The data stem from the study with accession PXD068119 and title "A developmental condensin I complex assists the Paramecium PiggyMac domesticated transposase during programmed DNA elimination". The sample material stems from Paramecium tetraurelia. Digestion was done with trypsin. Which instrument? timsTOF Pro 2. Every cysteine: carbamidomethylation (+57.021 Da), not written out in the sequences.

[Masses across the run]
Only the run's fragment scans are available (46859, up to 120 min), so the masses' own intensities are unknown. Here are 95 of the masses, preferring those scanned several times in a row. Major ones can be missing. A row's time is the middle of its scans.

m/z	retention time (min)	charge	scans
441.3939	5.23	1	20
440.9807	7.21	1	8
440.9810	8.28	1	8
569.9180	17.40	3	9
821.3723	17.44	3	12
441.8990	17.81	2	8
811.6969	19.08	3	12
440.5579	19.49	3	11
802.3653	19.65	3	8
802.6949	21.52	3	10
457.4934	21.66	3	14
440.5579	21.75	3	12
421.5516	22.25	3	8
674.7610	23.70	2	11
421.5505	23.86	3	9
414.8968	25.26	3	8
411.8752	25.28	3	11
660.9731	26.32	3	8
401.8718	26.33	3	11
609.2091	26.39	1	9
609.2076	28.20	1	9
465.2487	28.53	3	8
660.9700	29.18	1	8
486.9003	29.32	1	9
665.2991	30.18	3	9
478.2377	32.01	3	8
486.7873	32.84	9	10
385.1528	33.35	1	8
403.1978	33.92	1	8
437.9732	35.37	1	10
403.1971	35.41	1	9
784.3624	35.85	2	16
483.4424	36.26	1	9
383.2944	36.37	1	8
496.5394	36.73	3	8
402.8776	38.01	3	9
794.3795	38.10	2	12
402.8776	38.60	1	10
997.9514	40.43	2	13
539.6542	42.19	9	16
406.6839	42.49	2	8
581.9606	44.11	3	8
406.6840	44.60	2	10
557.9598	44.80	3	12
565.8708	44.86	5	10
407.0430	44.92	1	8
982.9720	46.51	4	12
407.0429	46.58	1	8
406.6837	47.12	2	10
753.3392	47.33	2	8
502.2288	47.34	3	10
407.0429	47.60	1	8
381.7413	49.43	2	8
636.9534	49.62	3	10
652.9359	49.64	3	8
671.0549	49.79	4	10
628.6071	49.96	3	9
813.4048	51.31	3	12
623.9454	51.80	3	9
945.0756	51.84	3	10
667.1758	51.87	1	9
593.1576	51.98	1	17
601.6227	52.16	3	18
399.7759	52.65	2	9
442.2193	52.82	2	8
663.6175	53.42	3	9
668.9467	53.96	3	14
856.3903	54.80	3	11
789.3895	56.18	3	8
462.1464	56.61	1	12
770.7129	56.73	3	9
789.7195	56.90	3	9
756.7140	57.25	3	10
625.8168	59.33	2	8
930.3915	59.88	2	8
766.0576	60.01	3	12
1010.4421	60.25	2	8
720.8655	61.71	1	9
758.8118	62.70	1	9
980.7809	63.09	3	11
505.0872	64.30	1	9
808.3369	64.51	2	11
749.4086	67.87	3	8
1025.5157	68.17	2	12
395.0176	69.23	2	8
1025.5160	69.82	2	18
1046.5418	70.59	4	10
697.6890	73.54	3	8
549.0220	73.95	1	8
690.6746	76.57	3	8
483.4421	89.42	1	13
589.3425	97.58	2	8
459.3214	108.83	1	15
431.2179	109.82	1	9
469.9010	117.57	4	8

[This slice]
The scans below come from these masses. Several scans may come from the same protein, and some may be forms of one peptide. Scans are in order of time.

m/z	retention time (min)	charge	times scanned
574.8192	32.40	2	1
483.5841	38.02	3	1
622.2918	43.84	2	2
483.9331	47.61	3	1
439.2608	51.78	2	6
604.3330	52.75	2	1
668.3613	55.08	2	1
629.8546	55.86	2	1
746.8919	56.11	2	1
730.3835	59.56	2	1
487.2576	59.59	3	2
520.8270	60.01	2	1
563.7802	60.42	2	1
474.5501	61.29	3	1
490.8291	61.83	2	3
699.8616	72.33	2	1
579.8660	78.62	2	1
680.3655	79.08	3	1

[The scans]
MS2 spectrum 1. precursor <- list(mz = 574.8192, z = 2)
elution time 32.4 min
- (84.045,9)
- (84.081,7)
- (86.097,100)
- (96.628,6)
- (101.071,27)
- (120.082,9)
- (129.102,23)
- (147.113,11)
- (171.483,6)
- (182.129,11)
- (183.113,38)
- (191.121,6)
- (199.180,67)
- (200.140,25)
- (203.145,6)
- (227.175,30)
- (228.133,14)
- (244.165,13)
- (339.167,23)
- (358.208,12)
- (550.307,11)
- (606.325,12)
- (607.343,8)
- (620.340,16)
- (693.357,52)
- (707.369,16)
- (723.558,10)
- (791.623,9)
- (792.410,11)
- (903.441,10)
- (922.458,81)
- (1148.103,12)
Marked peaks: 147.113 [y1 +K], 244.165 [y2 +P], 358.208 [y3 +N], 620.340 [y5 +YV], 707.369 [y6 +S], 922.458 [y8 +SQ], 227.175 [b2 +LL], 129.102 [y1-H2O], 199.180 [a2], 84.045 [Q-NH3 immonium], 84.081 [K-NH3 immonium], 86.097 [L/I immonium], 101.071 [Q immonium]
Leading candidate: LLSQSYVNPK 0.99
From: Myb/SANT-like domain-containing protein (GSPATT00003695001, A0E6B3)

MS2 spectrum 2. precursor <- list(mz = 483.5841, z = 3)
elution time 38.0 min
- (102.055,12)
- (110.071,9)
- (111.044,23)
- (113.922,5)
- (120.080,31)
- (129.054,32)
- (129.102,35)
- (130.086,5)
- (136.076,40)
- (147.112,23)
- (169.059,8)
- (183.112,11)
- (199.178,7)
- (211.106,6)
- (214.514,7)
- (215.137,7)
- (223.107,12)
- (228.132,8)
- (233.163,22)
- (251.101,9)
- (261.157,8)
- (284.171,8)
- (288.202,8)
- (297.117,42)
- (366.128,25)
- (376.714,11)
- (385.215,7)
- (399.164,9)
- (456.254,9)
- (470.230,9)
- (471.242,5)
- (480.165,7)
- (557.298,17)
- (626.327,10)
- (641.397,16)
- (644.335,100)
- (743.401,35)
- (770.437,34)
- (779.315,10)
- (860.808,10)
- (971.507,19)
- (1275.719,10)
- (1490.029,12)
Marked peaks: 147.112 [y1 +K], 284.171 [y2 +H], 385.215 [y3 +T], 456.254 [y4 +A], 557.298 [y5 +T], 644.335 [y6 +S], 743.401 [y7 +V], 971.507 [y9 +DL], 228.132 [b2 +LN], 129.102 [y1-H2O], 130.086 [y1-NH3], 626.327 [y6-H2O], 211.106 [b2-NH3], 223.107 [internal SY-CO], 251.101 [internal SY], 366.128 [internal SYD], 110.071 [H immonium], 136.076 [Y immonium]
Leading candidate: LNSYDLVSTATHK 0.99
From: Myb/SANT-like domain-containing protein (GSPATT00003695001, A0E6B3)

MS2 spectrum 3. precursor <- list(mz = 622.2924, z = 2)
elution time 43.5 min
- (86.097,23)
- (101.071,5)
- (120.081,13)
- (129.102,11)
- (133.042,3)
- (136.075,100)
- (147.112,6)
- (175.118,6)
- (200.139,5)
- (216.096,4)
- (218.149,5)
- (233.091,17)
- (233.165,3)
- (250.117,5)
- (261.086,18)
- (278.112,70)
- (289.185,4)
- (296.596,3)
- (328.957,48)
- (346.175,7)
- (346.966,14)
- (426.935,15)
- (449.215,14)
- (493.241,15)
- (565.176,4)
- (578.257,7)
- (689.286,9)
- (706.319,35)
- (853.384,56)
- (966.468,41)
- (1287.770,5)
Marked peaks: 147.112 [y1 +K], 218.149 [y2 +A], 289.185 [y3 +A], 449.215 [y4 +C], 578.257 [y5 +E], 706.319 [y6 +Q], 853.384 [y7 +F], 966.468 [y8 +L], 278.112 [b2 +YN], 129.102 [y1-H2O], 200.139 [y2-H2O], 689.286 [y6-NH3], 261.086 [b2-NH3], 250.117 [a2], 86.097 [L/I immonium], 101.071 [Q immonium], 120.081 [F immonium], 133.042 [C(cam) immonium], 136.075 [Y immonium]
Leading candidate: YNLFQECAAK 0.99
From: Myb/SANT-like domain-containing protein (GSPATT00003695001, A0E6B3)

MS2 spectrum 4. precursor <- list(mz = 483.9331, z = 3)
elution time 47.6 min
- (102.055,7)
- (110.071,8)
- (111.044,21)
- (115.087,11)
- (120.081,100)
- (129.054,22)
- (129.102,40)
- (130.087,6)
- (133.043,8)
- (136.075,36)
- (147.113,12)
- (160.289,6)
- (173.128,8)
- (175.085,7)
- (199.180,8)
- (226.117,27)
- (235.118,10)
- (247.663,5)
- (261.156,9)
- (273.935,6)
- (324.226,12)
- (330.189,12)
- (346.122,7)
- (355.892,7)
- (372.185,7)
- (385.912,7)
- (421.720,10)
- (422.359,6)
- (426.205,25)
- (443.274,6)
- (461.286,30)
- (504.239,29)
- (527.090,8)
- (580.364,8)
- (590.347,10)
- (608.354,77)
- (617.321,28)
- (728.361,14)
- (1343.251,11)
Marked peaks: 147.113 [y1 +K], 261.156 [y2 +N], 504.239 [y4 +DQ], 617.321 [y5 +I], 421.720 [y7 2+ +PQ], 235.118 [b2 +HP], 461.286 [b4 +LL], 608.354 [b5 +F], 129.102 [y1-H2O], 130.087 [y1-NH3], 372.185 [y3-NH3], 728.361 [y6-NH3], 330.189 [b3-H2O], 443.274 [b4-H2O], 590.347 [b5-H2O], 226.117 [internal PQ], 324.226 [internal PLL], 110.071 [H immonium], 120.081 [F immonium]
Leading candidate: HPLLFPQIDQNK 0.99
From: Myb/SANT-like domain-containing protein (GSPATT00003695001, A0E6B3)

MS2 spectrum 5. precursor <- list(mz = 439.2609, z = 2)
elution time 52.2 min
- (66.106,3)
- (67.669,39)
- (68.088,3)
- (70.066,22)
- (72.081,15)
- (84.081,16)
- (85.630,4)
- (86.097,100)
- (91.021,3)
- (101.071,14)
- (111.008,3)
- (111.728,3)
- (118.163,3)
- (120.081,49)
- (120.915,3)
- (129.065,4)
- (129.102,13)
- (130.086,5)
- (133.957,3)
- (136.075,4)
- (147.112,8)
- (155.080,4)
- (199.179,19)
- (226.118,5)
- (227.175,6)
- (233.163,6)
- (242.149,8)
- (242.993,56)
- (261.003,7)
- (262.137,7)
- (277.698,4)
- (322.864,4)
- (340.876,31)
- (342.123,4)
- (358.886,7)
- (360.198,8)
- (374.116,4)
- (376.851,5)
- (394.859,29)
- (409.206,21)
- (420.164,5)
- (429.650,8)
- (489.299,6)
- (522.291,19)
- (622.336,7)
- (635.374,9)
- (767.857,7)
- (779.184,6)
Marked peaks: 147.112 [y1 +K], 262.137 [y2 +D], 409.206 [y3 +F], 522.291 [y4 +L], 635.374 [y5 +L], 129.102 [y1-H2O], 130.086 [y1-NH3], 226.118 [b2-NH3], 84.081 [K-NH3 immonium], 86.097 [L/I immonium], 120.081 [F immonium]
Leading candidate: KNLLFDK 0.75 / other 0.25

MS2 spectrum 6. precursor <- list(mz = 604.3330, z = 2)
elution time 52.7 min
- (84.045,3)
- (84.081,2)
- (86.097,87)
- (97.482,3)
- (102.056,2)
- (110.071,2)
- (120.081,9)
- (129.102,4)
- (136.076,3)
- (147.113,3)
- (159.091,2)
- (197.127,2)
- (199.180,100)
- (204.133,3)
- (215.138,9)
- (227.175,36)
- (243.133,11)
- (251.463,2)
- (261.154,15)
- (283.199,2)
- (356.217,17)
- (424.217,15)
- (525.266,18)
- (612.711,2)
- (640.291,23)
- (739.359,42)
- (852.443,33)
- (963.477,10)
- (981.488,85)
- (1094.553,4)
Marked peaks: 147.113 [y1 +K], 204.133 [y2 +G], 261.154 [y3 +G], 424.217 [y4 +Y], 525.266 [y5 +T], 640.291 [y6 +D], 739.359 [y7 +V], 852.443 [y8 +I], 981.488 [y9 +E], 227.175 [b2 +LI], 356.217 [b3 +E], 129.102 [y1-H2O], 963.477 [y9-H2O], 199.180 [a2], 215.138 [internal IE-CO], 243.133 [internal IE], 84.045 [E-H2O immonium], 84.081 [K-NH3 immonium], 86.097 [L/I immonium], 102.056 [E immonium], 136.076 [Y immonium]
Leading candidate: LIEIVDTYGGK 0.99
From: Myb/SANT-like domain-containing protein (GSPATT00003695001, A0E6B3)

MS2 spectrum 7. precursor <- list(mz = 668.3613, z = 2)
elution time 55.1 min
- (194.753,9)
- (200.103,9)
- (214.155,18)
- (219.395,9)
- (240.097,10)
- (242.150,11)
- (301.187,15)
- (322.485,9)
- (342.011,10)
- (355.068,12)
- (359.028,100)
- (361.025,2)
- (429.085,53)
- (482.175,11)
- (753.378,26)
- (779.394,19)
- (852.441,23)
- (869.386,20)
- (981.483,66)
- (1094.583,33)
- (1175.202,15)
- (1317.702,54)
Marked peaks: 753.378 [y7], 852.441 [y8 +V], 981.483 [y9 +E], 1094.583 [y10 +I], 242.150 [b2 +QL], 214.155 [a2]
Leading candidate: QLIEVVETYGGK 0.90
From: a variant or close relative of Myb/SANT-like domain-containing protein (GSPATT00003695001, A0E6B3)

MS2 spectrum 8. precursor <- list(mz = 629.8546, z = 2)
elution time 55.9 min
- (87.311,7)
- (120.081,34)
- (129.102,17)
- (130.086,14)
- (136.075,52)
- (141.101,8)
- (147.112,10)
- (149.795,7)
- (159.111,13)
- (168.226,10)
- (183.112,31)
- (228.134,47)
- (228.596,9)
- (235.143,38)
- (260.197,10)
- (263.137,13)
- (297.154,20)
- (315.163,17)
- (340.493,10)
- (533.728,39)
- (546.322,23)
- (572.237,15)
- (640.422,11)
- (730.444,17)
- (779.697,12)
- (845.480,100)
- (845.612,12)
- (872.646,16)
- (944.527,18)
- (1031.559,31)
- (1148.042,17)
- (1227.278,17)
Marked peaks: 147.112 [y1 +K], 260.197 [y2 +L], 546.322 [y5 +SQA], 730.444 [y7 +AL], 845.480 [y8 +D], 944.527 [y9 +V], 1031.559 [y10 +S], 228.134 [b2 +LN], 315.163 [b3 +S], 129.102 [y1-H2O], 130.086 [y1-NH3], 297.154 [b3-H2O]
Leading candidate: LNSVDALSQALK 0.99
From: Peptidase C1A papain C-terminal domain-containing protein (GSPATT00015550001, A0DCA5)

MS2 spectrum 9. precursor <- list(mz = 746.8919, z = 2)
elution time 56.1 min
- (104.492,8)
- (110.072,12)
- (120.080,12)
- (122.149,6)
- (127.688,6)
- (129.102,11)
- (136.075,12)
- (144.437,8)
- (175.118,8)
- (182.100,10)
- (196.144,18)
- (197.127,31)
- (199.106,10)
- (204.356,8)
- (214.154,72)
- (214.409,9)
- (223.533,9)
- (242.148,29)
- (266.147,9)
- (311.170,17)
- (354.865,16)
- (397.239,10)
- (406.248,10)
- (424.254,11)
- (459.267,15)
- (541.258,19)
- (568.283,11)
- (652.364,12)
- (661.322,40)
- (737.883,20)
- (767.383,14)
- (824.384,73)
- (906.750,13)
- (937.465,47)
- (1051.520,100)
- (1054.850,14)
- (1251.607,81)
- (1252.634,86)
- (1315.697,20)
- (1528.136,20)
Marked peaks: 175.118 [y1 +R], 459.267 [y4 +QVG], 661.322 [y6 +SD], 824.384 [y7 +Y], 937.465 [y8 +L], 1051.520 [y9 +N], 242.148 [b2 +QI], 311.170 [b3-H2O], 424.254 [b4-H2O], 652.364 [b6-NH3], 214.154 [a2], 737.883 [precursor-H2O 2+], 136.075 [Y immonium]
Leading candidate: QISINLYSDQVGR 0.99
From: Myb/SANT-like domain-containing protein (GSPATT00003695001, A0E6B3)

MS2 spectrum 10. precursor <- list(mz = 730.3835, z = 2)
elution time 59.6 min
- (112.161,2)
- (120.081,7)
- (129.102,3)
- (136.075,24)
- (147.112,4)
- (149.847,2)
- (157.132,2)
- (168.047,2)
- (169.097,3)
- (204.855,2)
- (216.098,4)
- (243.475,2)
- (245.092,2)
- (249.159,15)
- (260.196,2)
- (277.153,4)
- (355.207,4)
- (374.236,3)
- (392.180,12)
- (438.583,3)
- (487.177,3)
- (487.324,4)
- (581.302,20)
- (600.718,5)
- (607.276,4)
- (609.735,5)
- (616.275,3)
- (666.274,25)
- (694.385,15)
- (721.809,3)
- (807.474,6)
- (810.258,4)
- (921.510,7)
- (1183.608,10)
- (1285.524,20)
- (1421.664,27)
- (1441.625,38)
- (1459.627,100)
Marked peaks: 147.112 [y1 +K], 355.207 [y3 +HA], 581.302 [y5 +PE], 694.385 [y6 +L], 807.474 [y7 +I], 921.510 [y8 +N], 1183.608 [y10 +DF], 277.153 [b2 +YL], 392.180 [b3 +D], 129.102 [y1-H2O], 249.159 [a2], 120.081 [F immonium], 136.075 [Y immonium]
Leading candidate: YLDFNILPEHAK 0.99
From: SP-RING-type domain-containing protein (GSPATT00018663001, A0DN41)

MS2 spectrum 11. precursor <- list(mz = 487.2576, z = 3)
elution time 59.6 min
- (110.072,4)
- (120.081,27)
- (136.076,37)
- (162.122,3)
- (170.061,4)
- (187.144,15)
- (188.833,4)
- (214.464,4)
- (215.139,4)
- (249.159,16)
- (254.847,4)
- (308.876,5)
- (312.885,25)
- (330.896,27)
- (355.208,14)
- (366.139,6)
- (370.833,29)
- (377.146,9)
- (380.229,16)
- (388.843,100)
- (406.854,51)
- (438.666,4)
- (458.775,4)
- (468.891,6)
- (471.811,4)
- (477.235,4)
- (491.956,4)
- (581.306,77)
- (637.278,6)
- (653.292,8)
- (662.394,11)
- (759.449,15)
Marked peaks: 355.208 [y3 +HAK], 581.306 [y5 +PE], 653.292 [b5], 249.159 [a2], 377.146 [internal DFN], 110.072 [H immonium], 120.081 [F immonium], 136.076 [Y immonium]
Leading candidate: YLDFNILPEHAK 0.90
From: SP-RING-type domain-containing protein (GSPATT00018663001, A0DN41)

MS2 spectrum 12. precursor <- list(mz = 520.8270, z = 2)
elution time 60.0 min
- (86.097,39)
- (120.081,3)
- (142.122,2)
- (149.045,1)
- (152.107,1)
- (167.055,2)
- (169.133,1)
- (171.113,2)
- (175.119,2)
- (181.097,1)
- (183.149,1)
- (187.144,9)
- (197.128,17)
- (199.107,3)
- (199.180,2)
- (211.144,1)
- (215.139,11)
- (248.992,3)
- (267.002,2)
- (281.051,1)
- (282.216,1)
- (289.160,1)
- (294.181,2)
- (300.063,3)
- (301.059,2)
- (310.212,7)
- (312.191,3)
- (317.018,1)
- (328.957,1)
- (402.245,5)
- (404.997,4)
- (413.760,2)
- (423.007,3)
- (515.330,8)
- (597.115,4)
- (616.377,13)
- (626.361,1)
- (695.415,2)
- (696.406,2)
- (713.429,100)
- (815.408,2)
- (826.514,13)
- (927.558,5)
Marked peaks: 175.119 [y1 +R], 289.160 [y2 +N], 402.245 [y3 +I], 515.330 [y4 +I], 616.377 [y5 +T], 713.429 [y6 +P], 826.514 [y7 +L], 413.760 [y7 2+], 927.558 [y8 +T], 215.139 [b2 +LT], 695.415 [y6-H2O], 696.406 [y6-NH3], 197.128 [b2-H2O], 310.212 [b3-H2O], 187.144 [a2], 171.113 [internal PT-CO], 181.097 [internal PT-H2O], 183.149 [internal LP-CO], 199.107 [internal PT], 211.144 [internal LP], 294.181 [internal TLP-H2O], 312.191 [internal TLP], 86.097 [L/I immonium]
Leading candidate: LTLPTIINR 0.99
From: SP-RING-type domain-containing protein (GSPATT00018663001, A0DN41)

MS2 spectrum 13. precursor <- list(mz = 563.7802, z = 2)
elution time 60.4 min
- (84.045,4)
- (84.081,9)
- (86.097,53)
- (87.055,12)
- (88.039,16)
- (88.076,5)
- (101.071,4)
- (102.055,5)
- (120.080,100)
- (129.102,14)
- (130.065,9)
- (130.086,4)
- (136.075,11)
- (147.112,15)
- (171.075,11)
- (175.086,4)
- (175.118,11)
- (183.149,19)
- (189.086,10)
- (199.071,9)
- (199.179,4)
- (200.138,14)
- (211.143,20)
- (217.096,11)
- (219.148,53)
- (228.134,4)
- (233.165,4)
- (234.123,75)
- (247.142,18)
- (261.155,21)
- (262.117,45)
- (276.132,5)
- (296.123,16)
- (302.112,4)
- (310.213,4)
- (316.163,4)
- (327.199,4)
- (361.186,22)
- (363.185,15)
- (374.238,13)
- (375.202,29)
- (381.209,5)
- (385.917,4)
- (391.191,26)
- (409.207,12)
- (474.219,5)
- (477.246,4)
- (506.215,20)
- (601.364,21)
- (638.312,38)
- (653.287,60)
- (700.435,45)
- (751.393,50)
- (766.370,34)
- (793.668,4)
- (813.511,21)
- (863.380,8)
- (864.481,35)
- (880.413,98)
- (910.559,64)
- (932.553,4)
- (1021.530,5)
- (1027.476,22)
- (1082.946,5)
Marked peaks: 175.118 [y1 +R], 391.191 [y3 +SE], 506.215 [y4 +D], 653.287 [y5 +F], 766.370 [y6 +L], 880.413 [y7 +N], 1027.476 [y8 +F], 247.142 [b2 +VF], 361.186 [b3 +N], 863.380 [y7-NH3], 219.148 [a2], 200.138 [internal NL-CO], 228.134 [internal NL], 84.045 [E-H2O immonium], 86.097 [L/I immonium], 87.055 [N immonium], 88.039 [D immonium], 102.055 [E immonium], 120.080 [F immonium]
Leading candidate: VFNLFDSER 0.99
From: Caltractin ICL1a (Icl1a, Q27177) (or a close relative)
Another precursor seems to contribute: NFLIFQSEK [z=2] - 147.112 [y1], 262.117 [b2], 363.185 [y3], 375.202 [b3], 638.312 [y5], 751.393 [y6], 864.481 [y7]

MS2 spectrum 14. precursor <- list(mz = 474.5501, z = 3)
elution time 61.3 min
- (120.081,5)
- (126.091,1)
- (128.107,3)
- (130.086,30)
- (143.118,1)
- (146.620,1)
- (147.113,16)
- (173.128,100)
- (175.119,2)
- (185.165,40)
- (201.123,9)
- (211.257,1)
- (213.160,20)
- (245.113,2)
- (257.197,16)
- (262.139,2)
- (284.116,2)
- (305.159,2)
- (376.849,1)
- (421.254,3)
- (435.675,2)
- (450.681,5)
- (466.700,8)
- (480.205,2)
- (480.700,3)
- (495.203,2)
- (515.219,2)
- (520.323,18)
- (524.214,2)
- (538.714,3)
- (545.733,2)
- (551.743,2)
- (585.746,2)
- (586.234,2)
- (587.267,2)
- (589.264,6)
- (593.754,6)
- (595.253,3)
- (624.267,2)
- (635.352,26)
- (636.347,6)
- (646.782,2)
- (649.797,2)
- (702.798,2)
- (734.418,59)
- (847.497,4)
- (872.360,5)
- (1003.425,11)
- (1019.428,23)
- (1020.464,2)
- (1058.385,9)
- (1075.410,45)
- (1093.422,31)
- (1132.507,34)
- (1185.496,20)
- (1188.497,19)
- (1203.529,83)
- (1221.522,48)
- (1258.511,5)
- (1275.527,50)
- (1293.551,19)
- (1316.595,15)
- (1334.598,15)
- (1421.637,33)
Marked peaks: none made
Leading candidate: no confident match

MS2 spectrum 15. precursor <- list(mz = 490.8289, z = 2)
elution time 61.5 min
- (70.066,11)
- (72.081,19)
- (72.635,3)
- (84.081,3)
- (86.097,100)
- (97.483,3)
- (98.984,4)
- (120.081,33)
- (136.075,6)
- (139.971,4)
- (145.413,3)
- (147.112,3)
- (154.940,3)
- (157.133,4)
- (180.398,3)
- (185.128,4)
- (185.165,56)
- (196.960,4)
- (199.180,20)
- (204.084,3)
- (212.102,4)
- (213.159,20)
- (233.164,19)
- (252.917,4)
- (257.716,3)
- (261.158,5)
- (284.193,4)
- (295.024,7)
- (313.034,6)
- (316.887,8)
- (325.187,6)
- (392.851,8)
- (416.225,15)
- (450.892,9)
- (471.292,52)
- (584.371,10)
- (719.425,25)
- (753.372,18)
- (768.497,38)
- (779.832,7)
Marked peaks: 147.112 [y1 +K], 471.292 [y4 +PNL], 584.371 [y5 +L], 768.497 [y7 +AI], 213.159 [b2 +VI], 284.193 [b3 +A], 185.165 [a2], 157.133 [internal IA-CO], 185.128 [internal IA], 212.102 [internal PN], 325.187 [internal LPN], 70.066 [P immonium], 72.081 [V immonium], 84.081 [K-NH3 immonium], 86.097 [L/I immonium]
Leading candidate: VIAILPNLK 0.95
From: U2A'/phosphoprotein 32 family A C-terminal domain-containing protein (GSPATT00008181001, A0CLG6)

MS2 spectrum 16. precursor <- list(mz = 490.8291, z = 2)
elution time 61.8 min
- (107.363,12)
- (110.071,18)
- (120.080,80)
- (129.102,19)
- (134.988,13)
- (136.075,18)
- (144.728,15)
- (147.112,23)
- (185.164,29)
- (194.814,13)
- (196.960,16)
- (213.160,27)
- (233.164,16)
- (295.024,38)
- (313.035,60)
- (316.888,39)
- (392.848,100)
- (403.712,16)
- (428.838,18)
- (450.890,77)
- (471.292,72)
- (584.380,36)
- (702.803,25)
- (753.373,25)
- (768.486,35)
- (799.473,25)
The same precursor as scan 15 and at about the same time. Shared peaks include that scan's b2, y1, y4, y5 and y7.
Marked peaks: 147.112 [y1 +K], 471.292 [y4 +PNL], 584.380 [y5 +L], 768.486 [y7 +AI], 213.160 [b2 +VI], 129.102 [y1-H2O], 185.164 [a2]
Leading candidate: VIAILPNLK 0.98
From: U2A'/phosphoprotein 32 family A C-terminal domain-containing protein (GSPATT00008181001, A0CLG6)

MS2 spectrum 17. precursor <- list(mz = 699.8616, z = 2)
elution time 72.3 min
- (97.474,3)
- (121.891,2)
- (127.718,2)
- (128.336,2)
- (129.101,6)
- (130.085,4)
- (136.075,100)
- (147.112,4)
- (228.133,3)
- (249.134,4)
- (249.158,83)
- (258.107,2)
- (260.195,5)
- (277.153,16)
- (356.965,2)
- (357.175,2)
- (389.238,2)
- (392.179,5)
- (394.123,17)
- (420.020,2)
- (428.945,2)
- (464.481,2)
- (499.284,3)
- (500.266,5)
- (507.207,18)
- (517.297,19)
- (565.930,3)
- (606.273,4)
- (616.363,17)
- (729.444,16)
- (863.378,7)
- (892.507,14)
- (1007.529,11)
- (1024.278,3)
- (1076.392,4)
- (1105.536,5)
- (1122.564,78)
Marked peaks: 147.112 [y1 +K], 260.195 [y2 +L], 389.238 [y3 +E], 517.297 [y4 +Q], 616.363 [y5 +V], 729.444 [y6 +L], 892.507 [y7 +Y], 1007.529 [y8 +D], 1122.564 [y9 +D], 277.153 [b2 +YL], 392.179 [b3 +D], 507.207 [b4 +D], 129.101 [y1-H2O], 130.085 [y1-NH3], 499.284 [y4-H2O], 500.266 [y4-NH3], 1105.536 [y9-NH3], 249.158 [a2], 228.133 [internal VQ], 258.107 [internal QE], 357.175 [internal VQE], 394.123 [internal DDY], 136.075 [Y immonium]
Leading candidate: YLDDYLVQELK 0.99
From: Myb/SANT-like domain-containing protein (GSPATT00003695001, A0E6B3)

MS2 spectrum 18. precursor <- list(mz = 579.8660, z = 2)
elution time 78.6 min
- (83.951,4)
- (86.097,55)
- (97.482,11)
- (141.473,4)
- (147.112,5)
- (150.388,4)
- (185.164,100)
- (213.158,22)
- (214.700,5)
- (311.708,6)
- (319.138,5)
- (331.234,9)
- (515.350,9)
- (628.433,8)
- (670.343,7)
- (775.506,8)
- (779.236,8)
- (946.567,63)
Marked peaks: 147.112 [y1 +K], 331.234 [y3 +AI], 515.350 [y5 +LA], 628.433 [y6 +L], 775.506 [y7 +F], 946.567 [y9 +GN], 213.158 [b2 +LV], 185.164 [a2], 319.138 [internal GNF], 86.097 [L/I immonium]
Leading candidate: LVGNFLLAAIK 0.99
From: Myb/SANT-like domain-containing protein (GSPATT00003695001, A0E6B3)

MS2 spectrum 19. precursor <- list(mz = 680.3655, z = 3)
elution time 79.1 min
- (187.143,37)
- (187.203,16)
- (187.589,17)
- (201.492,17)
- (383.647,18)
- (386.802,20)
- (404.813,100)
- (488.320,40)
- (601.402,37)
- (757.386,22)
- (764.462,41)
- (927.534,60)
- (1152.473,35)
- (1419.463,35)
Marked peaks: 488.320 [y4], 601.402 [y5 +L], 764.462 [y6 +Y], 927.534 [y7 +Y]
Leading candidate: DTKPNSVQELYYLSLLR 0.90
From: SP-RING-type domain-containing protein (GSPATT00018663001, A0DN41)

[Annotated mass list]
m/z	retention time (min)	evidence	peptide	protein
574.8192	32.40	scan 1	LLSQSYVNPK	Myb/SANT-like domain-containing protein (A0E6B3)
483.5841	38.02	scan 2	LNSYDLVSTATHK	Myb/SANT-like domain-containing protein (A0E6B3)
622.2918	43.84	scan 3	YNLFQECAAK	Myb/SANT-like domain-containing protein (A0E6B3)
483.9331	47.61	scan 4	HPLLFPQIDQNK	Myb/SANT-like domain-containing protein (A0E6B3)
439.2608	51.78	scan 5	KNLLFDK (uncertain)	-
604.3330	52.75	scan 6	LIEIVDTYGGK	Myb/SANT-like domain-containing protein (A0E6B3)
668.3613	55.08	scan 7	QLIEVVETYGGK	a variant or close relative of Myb/SANT-like domain-containing protein (A0E6B3)
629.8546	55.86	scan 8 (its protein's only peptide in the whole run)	LNSVDALSQALK	Peptidase C1A papain C-terminal domain-containing protein (A0DCA5) (rests on one peptide)
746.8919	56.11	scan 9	QISINLYSDQVGR	Myb/SANT-like domain-containing protein (A0E6B3)
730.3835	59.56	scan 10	YLDFNILPEHAK	SP-RING-type domain-containing protein (A0DN41)
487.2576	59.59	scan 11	YLDFNILPEHAK	SP-RING-type domain-containing protein (A0DN41)
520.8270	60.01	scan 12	LTLPTIINR	SP-RING-type domain-containing protein (A0DN41)
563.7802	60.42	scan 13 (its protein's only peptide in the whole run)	VFNLFDSER	Icl1a (or a close relative) (rests on one peptide)
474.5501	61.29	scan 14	unknown	-
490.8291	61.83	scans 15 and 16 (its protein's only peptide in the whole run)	VIAILPNLK	U2A'/phosphoprotein 32 family A C-terminal domain-containing protein (A0CLG6) (rests on one peptide)
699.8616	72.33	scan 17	YLDDYLVQELK	Myb/SANT-like domain-containing protein (A0E6B3)
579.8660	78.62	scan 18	LVGNFLLAAIK	Myb/SANT-like domain-containing protein (A0E6B3)
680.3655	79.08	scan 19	DTKPNSVQELYYLSLLR	SP-RING-type domain-containing protein (A0DN41)

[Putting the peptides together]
- Scans 1, 2, 3, 4, 6, 7, 9, 17 and 18: 9 peptides of Myb/SANT-like domain-containing protein (GSPATT00003695001, A0E6B3) or of its close relatives.
- Scans 10, 11, 12 and 19: 3 peptides of SP-RING-type domain-containing protein (GSPATT00018663001, A0DN41). These scans cover residues 19-27, 44-60 and 471-482 of its 526 residues.